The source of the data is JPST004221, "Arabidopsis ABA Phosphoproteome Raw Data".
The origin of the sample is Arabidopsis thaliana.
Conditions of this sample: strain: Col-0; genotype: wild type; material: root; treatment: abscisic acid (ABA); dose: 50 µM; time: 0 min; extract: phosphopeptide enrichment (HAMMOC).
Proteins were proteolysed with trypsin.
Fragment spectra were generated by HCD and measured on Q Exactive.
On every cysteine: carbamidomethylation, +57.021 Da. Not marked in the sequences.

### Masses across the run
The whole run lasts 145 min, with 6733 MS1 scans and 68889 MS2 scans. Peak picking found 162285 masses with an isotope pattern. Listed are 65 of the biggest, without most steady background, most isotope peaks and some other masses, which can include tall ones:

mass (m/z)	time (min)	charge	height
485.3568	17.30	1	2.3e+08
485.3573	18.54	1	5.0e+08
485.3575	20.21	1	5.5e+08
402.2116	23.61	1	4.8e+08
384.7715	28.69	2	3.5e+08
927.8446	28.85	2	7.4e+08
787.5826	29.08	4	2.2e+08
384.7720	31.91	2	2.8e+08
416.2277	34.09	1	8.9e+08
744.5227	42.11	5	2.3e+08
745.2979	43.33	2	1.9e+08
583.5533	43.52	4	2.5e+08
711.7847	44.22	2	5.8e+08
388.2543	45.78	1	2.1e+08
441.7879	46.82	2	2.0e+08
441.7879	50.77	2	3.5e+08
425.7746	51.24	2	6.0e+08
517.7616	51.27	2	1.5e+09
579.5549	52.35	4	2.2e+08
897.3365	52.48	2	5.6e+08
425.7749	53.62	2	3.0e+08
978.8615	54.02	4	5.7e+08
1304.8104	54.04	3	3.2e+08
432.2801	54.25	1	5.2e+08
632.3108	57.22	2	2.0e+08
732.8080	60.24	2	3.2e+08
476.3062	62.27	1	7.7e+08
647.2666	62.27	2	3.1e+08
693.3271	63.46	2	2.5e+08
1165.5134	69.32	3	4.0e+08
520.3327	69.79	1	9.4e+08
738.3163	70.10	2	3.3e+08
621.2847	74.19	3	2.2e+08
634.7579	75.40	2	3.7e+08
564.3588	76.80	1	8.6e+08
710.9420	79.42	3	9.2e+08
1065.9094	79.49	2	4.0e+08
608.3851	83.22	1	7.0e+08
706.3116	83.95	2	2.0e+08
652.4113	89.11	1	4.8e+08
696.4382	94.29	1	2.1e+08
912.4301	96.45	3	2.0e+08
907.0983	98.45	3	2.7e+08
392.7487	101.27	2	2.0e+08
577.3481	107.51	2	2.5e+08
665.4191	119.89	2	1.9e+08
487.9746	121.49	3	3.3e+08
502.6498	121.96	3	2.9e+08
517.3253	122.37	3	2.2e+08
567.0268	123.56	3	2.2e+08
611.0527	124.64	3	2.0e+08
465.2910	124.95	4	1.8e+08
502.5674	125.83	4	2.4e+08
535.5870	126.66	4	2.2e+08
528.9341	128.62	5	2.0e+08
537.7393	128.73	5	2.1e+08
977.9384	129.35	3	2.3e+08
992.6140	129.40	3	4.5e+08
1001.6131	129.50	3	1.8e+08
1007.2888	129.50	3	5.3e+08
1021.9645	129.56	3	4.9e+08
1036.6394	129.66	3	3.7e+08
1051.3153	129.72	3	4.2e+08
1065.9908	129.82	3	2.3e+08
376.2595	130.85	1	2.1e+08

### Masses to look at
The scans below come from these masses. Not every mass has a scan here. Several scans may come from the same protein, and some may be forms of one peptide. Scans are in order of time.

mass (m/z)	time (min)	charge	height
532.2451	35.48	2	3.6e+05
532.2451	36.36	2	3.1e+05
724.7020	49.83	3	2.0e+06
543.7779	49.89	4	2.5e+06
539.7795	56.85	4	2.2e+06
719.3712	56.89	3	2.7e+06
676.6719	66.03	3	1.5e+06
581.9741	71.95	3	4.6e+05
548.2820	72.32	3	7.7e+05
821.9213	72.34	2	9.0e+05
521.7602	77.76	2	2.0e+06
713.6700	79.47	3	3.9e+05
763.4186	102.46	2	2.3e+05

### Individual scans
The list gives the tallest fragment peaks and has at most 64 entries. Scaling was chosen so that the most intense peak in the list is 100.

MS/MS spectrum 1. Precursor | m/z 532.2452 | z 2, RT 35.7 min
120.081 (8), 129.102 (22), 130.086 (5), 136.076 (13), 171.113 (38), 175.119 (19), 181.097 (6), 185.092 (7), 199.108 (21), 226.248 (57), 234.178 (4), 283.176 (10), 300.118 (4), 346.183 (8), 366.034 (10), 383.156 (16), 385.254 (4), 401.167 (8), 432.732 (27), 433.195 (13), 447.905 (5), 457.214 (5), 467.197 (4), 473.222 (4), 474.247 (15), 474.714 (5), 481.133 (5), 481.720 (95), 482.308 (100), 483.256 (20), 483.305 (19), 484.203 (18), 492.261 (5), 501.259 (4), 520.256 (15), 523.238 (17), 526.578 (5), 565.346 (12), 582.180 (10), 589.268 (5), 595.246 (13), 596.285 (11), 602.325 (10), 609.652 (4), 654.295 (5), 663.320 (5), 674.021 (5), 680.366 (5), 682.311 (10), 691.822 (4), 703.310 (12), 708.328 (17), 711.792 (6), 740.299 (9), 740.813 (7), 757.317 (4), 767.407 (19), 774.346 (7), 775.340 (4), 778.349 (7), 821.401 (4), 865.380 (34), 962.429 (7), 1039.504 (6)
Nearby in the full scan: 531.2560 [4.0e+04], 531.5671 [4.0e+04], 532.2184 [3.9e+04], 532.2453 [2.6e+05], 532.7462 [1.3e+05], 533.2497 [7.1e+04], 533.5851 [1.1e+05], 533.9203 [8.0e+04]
Peptide: TPSDT(ph)PPLR (confident, 99%)
Annotation:
ion	m/z
y1	175.12
y3	385.25
y4	482.31
y5	663.32
y6	778.35
y7	865.38
y7 2+	433.20
y8	962.43
y8 2+	481.72
b2	199.11
b4	401.17
b5	582.18
y5-H3PO4	565.35
y5-H3PO4 2+	283.18
y6-H3PO4	680.37
y7-H3PO4	767.41
y8-H3PO4 2+	432.73
b2-H2O	181.10
b4-H2O	383.16
b5-H3PO4	484.20
a2	171.11
p-H3PO4 2+	483.26
p-H2O 2+	523.24
int PS	185.09
int PSD	300.12
int PSDT(ph)	481.13

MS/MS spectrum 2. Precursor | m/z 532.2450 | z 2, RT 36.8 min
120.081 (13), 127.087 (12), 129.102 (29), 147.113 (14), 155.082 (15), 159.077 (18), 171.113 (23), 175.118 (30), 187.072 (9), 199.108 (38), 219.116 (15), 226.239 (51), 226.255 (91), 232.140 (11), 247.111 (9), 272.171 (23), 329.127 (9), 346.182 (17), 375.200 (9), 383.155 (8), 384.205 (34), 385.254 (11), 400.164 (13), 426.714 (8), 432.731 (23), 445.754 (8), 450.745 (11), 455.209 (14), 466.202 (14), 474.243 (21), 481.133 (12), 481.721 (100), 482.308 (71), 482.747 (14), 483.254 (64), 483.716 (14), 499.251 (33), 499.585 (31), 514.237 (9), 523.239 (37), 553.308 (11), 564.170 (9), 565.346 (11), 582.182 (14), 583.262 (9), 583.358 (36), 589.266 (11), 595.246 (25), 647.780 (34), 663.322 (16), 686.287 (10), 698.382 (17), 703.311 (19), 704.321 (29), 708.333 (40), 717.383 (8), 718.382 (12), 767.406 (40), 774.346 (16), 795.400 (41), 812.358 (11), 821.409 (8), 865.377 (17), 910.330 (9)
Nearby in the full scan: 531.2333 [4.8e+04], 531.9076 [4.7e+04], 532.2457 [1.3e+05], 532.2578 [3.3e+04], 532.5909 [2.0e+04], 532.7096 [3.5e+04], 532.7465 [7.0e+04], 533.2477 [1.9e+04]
Same precursor as scan 1. A modification may sit on another residue here, which would move the fragments between the two sites. Shared peaks include scan 1's b2, b5, y1, y3, y4, y7 and y8 2+.
Peptide: TPS(ph)DTPPLR (confident, 98%)
Annotation:
ion	m/z
y1	175.12
y3	385.25
y4	482.31
y5	583.36
y6	698.38
y7	865.38
y8 2+	481.72
b2	199.11
b4	481.13
b5	582.18
y5-H2O	565.35
y7-H3PO4	767.41
y7-H3PO4 2+	384.21
y8-H3PO4 2+	432.73
b4-H3PO4	383.16
b5-H2O	564.17
a2	171.11
p-H3PO4 2+	483.25
p-H2O 2+	523.24

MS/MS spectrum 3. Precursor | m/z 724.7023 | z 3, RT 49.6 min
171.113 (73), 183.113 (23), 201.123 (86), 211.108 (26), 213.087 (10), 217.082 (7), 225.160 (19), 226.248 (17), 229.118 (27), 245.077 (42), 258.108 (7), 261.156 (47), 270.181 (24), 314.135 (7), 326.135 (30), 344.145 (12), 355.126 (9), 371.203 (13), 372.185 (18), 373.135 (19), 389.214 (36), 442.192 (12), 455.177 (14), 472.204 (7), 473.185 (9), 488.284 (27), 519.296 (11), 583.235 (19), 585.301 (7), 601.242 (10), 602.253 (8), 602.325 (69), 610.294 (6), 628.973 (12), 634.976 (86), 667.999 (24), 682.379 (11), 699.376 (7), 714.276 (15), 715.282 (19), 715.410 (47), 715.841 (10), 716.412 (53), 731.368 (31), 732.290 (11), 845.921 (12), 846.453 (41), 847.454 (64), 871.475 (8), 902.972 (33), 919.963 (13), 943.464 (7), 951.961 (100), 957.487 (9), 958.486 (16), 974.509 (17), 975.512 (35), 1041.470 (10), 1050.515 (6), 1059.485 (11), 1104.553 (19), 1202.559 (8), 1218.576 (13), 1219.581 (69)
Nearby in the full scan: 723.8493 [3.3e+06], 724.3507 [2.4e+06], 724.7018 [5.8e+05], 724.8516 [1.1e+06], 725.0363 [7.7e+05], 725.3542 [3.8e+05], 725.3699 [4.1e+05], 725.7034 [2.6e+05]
Peptide: VAVPDTQPLSNPPRT(ph)PM(ox)KK (probable, 85%); or VAVPDTQPLS(ph)NPPRTPM(ox)KK (unlikely, 5%)
The site of the modification is ambiguous.
Annotation for the first candidate:
ion	m/z
y4	519.30
y8	1050.52
y12 2+	731.37
y14 2+	845.92
y16 2+	951.96
y16 3+	634.98
y17 3+	668.00
b2	171.11
b3	270.18
y12-H3PO4 2+	682.38
y16-H3PO4 2+	902.97
y16-CH4SO 2+	919.96
int PDT	314.14
int PDTQ	442.19
Likely co-fragmented peptide: EVDEQMINVQNK (2+), giving b2 229.12, y2 261.16, b3 344.15, y3 389.21, b4 473.19, y4 488.28, b5 601.24, y5 602.33, y6 715.41, b6 732.29, y7 846.45, y8 974.51, y10 1218.58

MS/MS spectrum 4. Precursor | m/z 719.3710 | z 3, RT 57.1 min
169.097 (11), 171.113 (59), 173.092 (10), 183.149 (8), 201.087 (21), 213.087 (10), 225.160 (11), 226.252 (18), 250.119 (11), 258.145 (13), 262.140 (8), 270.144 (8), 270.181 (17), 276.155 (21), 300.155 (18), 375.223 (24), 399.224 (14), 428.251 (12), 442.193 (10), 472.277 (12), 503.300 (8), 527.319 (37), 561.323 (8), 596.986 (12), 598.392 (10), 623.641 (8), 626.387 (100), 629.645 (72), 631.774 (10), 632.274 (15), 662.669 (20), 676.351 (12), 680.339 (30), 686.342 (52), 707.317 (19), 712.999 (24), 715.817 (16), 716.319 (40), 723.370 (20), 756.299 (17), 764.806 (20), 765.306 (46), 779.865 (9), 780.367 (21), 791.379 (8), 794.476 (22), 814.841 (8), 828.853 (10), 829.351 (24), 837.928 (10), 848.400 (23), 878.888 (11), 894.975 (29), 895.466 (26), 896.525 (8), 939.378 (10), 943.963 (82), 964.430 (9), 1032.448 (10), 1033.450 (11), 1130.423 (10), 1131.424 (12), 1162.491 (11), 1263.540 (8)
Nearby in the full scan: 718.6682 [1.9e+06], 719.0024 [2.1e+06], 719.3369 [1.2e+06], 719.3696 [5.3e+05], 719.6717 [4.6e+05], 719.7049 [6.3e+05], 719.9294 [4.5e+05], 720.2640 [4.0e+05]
Against scan 3, the neutral mass is about 15.99 Da lighter. Shared peaks include that scan's b2 and b3. Shifted by that mass, divided by the ion's charge: that scan's y4 to 503.30, y12 2+ to 723.37, y14 2+ to 837.93, y16 2+ to 943.96, y16 3+ to 629.65.
Peptide: VAVPDTQPLSNPPRT(ph)PMKK (likely, 65%); or VAVPDTQPLS(ph)NPPRTPMKK (unlikely, 20%)
The site of the modification is ambiguous.
Annotation for the first candidate:
ion	m/z
y4	503.30
y12 2+	723.37
y14 2+	837.93
y16 2+	943.96
y16 3+	629.65
y17 3+	662.67
y18 3+	686.34
b2	171.11
b3	270.18
y16-H3PO4 2+	894.98

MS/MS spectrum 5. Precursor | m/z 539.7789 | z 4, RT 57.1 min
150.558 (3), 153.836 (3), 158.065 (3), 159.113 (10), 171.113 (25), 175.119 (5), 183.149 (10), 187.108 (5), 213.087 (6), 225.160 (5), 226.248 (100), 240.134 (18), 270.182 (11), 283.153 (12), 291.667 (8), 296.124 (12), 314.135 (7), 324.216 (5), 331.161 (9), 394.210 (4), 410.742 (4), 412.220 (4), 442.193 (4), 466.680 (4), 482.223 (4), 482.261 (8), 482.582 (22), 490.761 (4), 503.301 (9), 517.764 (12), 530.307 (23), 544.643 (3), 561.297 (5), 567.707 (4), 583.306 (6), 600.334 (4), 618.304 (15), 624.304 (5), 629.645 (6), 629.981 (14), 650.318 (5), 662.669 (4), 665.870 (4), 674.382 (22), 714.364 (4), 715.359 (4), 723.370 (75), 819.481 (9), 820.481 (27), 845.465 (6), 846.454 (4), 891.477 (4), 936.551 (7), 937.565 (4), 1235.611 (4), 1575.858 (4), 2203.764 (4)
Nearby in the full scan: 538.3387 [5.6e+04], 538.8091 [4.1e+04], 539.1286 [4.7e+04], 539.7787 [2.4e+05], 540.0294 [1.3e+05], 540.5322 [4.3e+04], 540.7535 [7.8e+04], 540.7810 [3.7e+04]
Relative to scan 3, this peptide measures about 16.00 Da lighter. The peaks in common include scan 3's b2 and b3. Moved by the same mass, divided by the ion's charge: scan 3's y4 to 503.30, y12 2+ to 723.37, y16 3+ to 629.65, y17 3+ to 662.67.
Peptide: VAVPDTQPLSNPPRT(ph)PMKK (confident, 98%)
Annotation:
ion	m/z
y4	503.30
y8 2+	517.76
y10 2+	618.30
y12 2+	723.37
y12 3+	482.58
y16 3+	629.65
y17 3+	662.67
b2	171.11
b3	270.18
b5	482.26
b6	583.31
y8-H3PO4	936.55
y12-H3PO4 2+	674.38
y12-H2O 2+	714.36
y15-H3PO4 2+	846.45
int PDT-H2O	296.12
int PDT	314.14
int PLSN	412.22
int PDTQ	442.19
y16 3+ isotope	629.98

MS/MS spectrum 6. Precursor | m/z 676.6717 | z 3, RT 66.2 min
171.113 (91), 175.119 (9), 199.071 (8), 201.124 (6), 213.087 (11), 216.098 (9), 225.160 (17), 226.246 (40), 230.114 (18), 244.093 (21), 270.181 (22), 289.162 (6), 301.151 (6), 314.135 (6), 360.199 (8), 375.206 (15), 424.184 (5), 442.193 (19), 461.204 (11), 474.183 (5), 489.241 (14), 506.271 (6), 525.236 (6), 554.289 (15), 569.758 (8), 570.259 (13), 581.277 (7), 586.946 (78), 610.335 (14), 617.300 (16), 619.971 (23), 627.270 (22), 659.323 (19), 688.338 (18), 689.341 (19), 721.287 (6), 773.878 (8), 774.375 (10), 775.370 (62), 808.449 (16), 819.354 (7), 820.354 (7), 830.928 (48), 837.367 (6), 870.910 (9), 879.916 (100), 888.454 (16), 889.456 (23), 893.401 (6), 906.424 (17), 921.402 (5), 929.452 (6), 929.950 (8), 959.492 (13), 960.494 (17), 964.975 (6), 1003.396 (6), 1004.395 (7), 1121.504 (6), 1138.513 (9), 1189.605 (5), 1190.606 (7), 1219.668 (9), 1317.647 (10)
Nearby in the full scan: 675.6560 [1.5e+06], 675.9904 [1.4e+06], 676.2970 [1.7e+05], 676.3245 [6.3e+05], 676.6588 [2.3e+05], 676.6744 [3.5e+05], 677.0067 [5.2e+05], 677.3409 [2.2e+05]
Compared with scan 5, the neutral mass is about 128.09 Da lighter. Shared peaks include that scan's b2 and b3. Shifted by that mass, divided by the ion's charge: scan 5's y4 to 375.21 (y3 here), y12 2+ to 659.32 (y11 2+ here), y16 3+ to 586.95 (y15 3+ here), y17 3+ to 619.97 (y16 3+ here).
Peptide: VAVPDTQPLSNPPRT(ph)PMK (probable, 90%)
Annotation:
ion	m/z
y3	375.21
y7	906.42
y11	1317.65
y11 2+	659.32
y13 2+	773.88
y15 2+	879.92
y15 3+	586.95
y16 2+	929.45
y16 3+	619.97
y17 2+	964.98
b2	171.11
b3	270.18
y7-H3PO4	808.45
y11-H3PO4	1219.67
y11-H3PO4 2+	610.34
y15-H3PO4 2+	830.93
y15-H2O 2+	870.91
int PDT	314.14
int PDTQ	442.19
y13 2+ isotope	774.38
y16 2+ isotope	929.95
Likely co-fragmented peptide: NETEYTVTQAISAQEANR (3+), giving y1 175.12, b2 244.09, y2 289.16, y3 360.20, b4 474.18, y4 489.24, y5 617.30, y6 688.34, y7 775.37, b7 837.37, y8 888.45, y9 959.49

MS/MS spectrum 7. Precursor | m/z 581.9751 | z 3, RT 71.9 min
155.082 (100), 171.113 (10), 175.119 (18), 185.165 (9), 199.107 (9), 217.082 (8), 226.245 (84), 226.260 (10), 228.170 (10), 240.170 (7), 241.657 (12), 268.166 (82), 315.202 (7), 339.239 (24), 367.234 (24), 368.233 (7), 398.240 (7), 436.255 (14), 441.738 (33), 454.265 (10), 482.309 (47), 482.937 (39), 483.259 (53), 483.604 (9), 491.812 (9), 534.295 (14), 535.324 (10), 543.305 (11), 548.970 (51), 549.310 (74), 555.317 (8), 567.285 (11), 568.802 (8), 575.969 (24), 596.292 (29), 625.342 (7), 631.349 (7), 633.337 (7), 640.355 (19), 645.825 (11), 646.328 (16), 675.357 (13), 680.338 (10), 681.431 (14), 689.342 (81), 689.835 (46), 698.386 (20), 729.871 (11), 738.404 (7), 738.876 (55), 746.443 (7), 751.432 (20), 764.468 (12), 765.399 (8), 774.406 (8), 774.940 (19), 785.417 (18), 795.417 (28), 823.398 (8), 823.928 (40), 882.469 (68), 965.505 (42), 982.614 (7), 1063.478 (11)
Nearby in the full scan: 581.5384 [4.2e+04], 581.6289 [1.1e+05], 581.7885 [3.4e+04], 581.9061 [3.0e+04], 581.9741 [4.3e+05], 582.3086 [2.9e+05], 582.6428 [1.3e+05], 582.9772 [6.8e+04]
Against scan 2, the neutral mass is about 680.43 Da heavier. The peaks in common include scan 2's y1, y4 and y6.
Peptide: PGLVSVKT(ph)PSDTPPLR (confident, 99%)
Annotation:
ion	m/z
y1	175.12
y4	482.31
y4 2+	241.66
y6	698.39
y7	785.42
y8	882.47
y8 2+	441.74
y9	1063.48
y10 2+	596.29
y11 2+	645.83
y12 2+	689.34
y13 2+	738.88
y14 2+	795.42
y15 2+	823.93
b2	155.08
b3	268.17
b4	367.23
b5	454.27
b7	681.43
b13 2+	680.34
y3-NH3	368.23
y9-H3PO4	965.51
y9-H3PO4 2+	483.26
y12-H3PO4 2+	640.36
y13-H2O 2+	729.87
y15-H3PO4 2+	774.94
b5-H2O	436.26
b6-H2O	535.32
b8-H3PO4	764.47
b13-H3PO4 2+	631.35
a3	240.17
a4	339.24
p-H3PO4 3+	549.31
p-H2O 3+	575.97
int GL	171.11
int TP	199.11
int DT	217.08
int VK	228.17
int SVK	315.20
y11 2+ isotope	646.33

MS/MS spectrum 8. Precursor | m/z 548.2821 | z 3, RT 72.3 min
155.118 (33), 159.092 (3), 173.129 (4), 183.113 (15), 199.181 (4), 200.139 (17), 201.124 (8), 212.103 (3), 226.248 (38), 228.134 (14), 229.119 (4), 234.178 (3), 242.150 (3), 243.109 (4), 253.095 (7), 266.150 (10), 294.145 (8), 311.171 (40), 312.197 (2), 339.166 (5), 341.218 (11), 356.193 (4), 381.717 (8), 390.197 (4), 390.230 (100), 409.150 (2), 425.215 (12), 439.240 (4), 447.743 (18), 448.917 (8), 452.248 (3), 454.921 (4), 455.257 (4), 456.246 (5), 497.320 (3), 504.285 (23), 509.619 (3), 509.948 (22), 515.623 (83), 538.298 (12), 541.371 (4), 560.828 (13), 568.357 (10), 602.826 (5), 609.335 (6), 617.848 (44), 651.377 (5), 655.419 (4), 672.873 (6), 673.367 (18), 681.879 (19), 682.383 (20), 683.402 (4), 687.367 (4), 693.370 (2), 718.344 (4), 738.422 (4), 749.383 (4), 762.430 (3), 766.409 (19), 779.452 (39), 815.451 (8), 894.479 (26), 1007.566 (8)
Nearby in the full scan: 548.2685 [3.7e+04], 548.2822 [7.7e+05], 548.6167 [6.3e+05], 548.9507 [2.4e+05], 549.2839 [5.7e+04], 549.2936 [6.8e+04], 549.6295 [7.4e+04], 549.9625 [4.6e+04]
Peptide: S(ph)LQNLIDPNARPPK (confident, 99%)
Annotation:
ion	m/z
y3	341.22
y4	497.32
y5	568.36
y7	779.45
y7 2+	390.23
y8	894.48
y8 2+	447.74
y9	1007.57
y9 2+	504.29
y10 2+	560.83
y11 2+	617.85
y12 2+	681.88
y12 3+	454.92
y13 2+	738.42
b3	409.15
y7-NH3	762.43
y7-NH3 2+	381.72
y11-NH3 2+	609.34
y12-H2O 2+	672.87
y12-NH3 2+	673.37
b2-H3PO4	183.11
b3-H3PO4	311.17
b4-H3PO4	425.22
b5-H3PO4	538.30
b6-H3PO4	651.38
b7-H3PO4	766.41
b11-H3PO4 2+	602.83
a2	253.10
p-H3PO4 3+	515.62
int NL-CO	200.14
int ID-CO	201.12
int PN	212.10
int NL	228.13
int ID	229.12
int LQ	242.15
int QN	243.11
int LQN	356.19
int PNAR	439.24
int NLID	456.25
y12 3+ isotope	455.26
y12 2+ isotope	682.38

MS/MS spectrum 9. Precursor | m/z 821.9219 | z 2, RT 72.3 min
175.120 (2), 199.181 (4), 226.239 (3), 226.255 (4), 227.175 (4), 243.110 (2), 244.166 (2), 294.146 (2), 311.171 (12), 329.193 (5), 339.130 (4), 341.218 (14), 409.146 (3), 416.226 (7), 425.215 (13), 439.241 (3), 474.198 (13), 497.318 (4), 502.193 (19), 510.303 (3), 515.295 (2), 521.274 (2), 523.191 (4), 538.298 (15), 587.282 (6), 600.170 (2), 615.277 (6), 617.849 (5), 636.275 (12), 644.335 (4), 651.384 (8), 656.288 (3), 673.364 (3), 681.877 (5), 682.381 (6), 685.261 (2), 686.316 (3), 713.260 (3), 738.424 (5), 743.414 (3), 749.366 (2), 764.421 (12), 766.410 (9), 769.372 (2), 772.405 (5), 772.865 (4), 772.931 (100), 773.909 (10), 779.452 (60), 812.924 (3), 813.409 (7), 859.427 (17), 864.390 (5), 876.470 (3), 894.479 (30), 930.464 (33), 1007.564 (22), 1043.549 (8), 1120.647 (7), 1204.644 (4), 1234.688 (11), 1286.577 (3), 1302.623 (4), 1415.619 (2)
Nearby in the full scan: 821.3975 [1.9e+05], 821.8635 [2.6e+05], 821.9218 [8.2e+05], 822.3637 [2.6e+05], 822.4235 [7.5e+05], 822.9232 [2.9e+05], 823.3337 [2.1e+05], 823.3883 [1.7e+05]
Same neutral mass as scan 8, at another charge and at about the same time. Recurring here: scan 8's y3, y4, y7, y8, y9, y11 2+, y12 2+ and y13 2+.
Peptide: S(ph)LQNLIDPNARPPK (confident, 99%)
Annotation:
ion	m/z
y2	244.17
y3	341.22
y4	497.32
y7	779.45
y8	894.48
y9	1007.56
y10	1120.65
y11	1234.69
y11 2+	617.85
y12 2+	681.88
y13 2+	738.42
b3	409.15
b4	523.19
b5	636.28
b6	749.37
b7	864.39
b11	1302.62
y8-H2O	876.47
y12-NH3 2+	673.36
b3-H3PO4	311.17
b4-H3PO4	425.22
b5-H3PO4	538.30
b6-H3PO4	651.38
b7-H3PO4	766.41
b11-H3PO4	1204.64
p-H3PO4 2+	772.93
p-NH3 2+	813.41
int LI-CO	199.18
int LI	227.18
int QN	243.11
int PNAR	439.24
y12 2+ isotope	682.38

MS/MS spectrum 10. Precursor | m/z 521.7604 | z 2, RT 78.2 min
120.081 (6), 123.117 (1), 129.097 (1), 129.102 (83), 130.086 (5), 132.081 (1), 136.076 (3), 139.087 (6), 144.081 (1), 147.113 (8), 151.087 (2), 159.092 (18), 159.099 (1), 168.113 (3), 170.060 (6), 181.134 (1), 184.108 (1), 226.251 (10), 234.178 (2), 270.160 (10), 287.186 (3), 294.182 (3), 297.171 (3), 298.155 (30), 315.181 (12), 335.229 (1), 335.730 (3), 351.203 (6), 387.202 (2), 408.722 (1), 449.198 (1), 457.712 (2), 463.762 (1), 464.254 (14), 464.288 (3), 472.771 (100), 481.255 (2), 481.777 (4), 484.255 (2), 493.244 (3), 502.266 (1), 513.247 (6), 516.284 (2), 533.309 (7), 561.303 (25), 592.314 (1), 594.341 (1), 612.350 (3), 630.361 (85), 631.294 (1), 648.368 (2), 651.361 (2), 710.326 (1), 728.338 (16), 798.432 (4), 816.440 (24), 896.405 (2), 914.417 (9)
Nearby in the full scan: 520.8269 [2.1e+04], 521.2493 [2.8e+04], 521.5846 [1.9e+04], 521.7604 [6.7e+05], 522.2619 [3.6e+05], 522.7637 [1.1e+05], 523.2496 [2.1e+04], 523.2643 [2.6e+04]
Peptide: KWPS(ph)LGFK (confident, 99%)
Annotation:
ion	m/z
y1	147.11
y2	294.18
y3	351.20
y4	464.29
y6	728.34
y7	914.42
y7 2+	457.71
b2	315.18
b7	896.41
y1-H2O	129.10
y1-NH3	130.09
y5-H3PO4	533.31
y6-H3PO4	630.36
y6-H2O	710.33
y7-H3PO4	816.44
y7-H3PO4 2+	408.72
y7-NH3 2+	449.20
b2-H2O	297.17
b2-NH3	298.16
b4-H3PO4	481.26
b5-H3PO4	594.34
b6-H3PO4	651.36
b7-H3PO4	798.43
a2	287.19
p-H3PO4 2+	472.77
p-NH3 2+	513.25
immonium F	120.08
immonium W	159.09

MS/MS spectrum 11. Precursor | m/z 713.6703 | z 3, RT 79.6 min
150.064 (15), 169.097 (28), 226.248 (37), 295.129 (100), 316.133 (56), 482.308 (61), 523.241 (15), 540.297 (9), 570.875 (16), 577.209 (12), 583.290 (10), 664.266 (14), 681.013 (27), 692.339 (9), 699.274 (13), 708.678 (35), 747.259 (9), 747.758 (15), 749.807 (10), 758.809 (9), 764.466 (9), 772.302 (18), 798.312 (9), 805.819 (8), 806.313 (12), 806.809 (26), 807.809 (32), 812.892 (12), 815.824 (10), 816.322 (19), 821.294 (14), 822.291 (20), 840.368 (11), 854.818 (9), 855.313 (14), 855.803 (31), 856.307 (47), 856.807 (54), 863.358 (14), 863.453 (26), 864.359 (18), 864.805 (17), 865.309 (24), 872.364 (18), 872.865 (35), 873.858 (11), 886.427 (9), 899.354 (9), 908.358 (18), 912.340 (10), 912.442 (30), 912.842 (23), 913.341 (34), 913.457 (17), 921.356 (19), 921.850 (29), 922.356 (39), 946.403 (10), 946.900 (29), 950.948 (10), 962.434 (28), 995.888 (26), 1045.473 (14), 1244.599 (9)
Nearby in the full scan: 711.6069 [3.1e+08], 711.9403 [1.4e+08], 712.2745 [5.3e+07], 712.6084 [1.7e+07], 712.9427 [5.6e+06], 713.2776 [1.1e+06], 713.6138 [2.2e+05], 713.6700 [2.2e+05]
Peptide: PAM(ox)PGLVSVKT(ph)PSDT(ph)PPLR (possible, 60%); or PAM(ox)PGLVSVKT(ph)PS(ph)DTPPLR (unlikely, 25%)
The site of the modification is ambiguous.
Annotation for the first candidate:
ion	m/z
y4	482.31
y8	962.43
y16 2+	912.44
b2	169.10
b3	316.13
b6	583.29
y9-H3PO4	1045.47
y9-H3PO4 2+	523.24
y16-H3PO4 2+	863.45
b11-H3PO4 2+	540.30
p-H3PO4 3+	681.01
p-CH4SO 3+	692.34

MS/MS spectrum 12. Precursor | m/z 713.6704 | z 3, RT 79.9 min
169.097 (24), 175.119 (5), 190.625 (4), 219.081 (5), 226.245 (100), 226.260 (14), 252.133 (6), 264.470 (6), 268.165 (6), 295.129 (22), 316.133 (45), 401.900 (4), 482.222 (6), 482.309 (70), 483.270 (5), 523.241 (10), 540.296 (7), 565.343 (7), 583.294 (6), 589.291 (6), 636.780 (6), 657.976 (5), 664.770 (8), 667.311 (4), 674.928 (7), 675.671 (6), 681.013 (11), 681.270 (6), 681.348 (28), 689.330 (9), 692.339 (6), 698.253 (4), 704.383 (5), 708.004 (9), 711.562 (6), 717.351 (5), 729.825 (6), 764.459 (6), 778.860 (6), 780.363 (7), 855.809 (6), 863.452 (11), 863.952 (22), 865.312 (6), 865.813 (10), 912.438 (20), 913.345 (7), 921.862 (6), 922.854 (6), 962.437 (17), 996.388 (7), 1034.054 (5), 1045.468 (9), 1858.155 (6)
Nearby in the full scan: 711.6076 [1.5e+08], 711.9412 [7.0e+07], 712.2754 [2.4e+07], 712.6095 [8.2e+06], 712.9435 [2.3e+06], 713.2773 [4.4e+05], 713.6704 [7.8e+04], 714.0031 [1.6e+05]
Against scan 1, this peptide measures about 1075.51 Da heavier. Recurring here: that scan's y1, y4 and y8.
Peptide: PAM(ox)PGLVSVKT(ph)PSDT(ph)PPLR (likely, 80%); or PAM(ox)PGLVSVKT(ph)PS(ph)DTPPLR (unlikely, 10%)
The site of the modification is ambiguous.
Annotation for the first candidate:
ion	m/z
y1	175.12
y4	482.31
y8	962.44
y13 2+	778.86
y16 2+	912.44
b2	169.10
b3	316.13
b6	583.29
b11 2+	589.29
y5-H3PO4	565.34
y9-H3PO4	1045.47
y9-H3PO4 2+	523.24
y16-H3PO4 2+	863.45
b3-CH4SO	252.13
b11-H3PO4 2+	540.30
b15-H3PO4 2+	780.36
p-H3PO4 3+	681.01
p-CH4SO 3+	692.34
int AM(ox)	219.08
int PGL	268.17
y16-H3PO4 2+ isotope	863.95

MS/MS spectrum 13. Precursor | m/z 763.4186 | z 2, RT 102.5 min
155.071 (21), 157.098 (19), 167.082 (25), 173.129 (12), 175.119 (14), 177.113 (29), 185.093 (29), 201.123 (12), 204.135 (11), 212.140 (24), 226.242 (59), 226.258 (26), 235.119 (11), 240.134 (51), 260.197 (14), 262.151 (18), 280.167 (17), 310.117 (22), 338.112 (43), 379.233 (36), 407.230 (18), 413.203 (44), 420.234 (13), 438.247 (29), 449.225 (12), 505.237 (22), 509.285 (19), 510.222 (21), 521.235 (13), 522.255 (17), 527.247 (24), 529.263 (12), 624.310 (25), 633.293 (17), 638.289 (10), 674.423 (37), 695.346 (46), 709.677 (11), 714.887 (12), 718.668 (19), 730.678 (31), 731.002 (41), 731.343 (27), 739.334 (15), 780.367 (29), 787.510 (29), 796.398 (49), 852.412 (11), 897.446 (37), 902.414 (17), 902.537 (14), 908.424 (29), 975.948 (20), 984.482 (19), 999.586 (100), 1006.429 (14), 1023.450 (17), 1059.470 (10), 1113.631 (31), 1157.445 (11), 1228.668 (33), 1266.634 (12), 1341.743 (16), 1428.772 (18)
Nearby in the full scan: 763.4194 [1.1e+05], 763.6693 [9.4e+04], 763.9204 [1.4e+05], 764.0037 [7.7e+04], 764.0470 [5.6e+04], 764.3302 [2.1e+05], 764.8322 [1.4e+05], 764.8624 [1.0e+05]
Peptide: PSLDNPDLGPFLLK (confident, 99%)
Annotation:
ion	m/z
y2	260.20
y6	674.42
y7	787.51
y8	902.54
y9	999.59
y10	1113.63
y11	1228.67
y12	1341.74
y13	1428.77
y13 2+	714.89
b2	185.09
b4	413.20
b5	527.25
b7	739.33
b8	852.41
b12	1266.63
b2-H2O	167.08
b3-H2O	280.17
b5-NH3	510.22
a2	157.10

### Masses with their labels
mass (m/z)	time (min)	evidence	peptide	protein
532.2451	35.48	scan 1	TPSDT(ph)PPLR	KLCR1
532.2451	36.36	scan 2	TPS(ph)DTPPLR	KLCR1
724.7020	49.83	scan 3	VAVPDTQPLSNPPRT(ph)PM(ox)KK (site uncertain)	KLCR1
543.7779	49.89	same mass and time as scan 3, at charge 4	VAVPDTQPLSNPPRT(ph)PM(ox)KK (site uncertain)	KLCR1
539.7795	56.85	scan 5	VAVPDTQPLSNPPRT(ph)PMKK	KLCR1
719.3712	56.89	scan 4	VAVPDTQPLSNPPRT(ph)PMKK (site uncertain)	KLCR1
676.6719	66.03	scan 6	VAVPDTQPLSNPPRT(ph)PMK	KLCR1
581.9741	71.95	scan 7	PGLVSVKT(ph)PSDTPPLR	KLCR1
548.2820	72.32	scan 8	S(ph)LQNLIDPNARPPK	KLCR1
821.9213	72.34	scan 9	S(ph)LQNLIDPNARPPK	KLCR1
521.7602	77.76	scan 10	KWPS(ph)LGFK	KLCR1
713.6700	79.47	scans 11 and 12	PAM(ox)PGLVSVKT(ph)PSDT(ph)PPLR (site uncertain)	KLCR1
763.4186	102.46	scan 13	PSLDNPDLGPFLLK	KLCR1

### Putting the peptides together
- Scans 1, 2, 3, 4, 5, 6, 7, 8, 9, 10, 11, 12 and 13: 8 peptides of Protein KINESIN LIGHT CHAIN-RELATED 1 (KLCR1, O81629). These scans cover residues 2-39, 77-90, 581-594 and 601-608 of its 609 residues.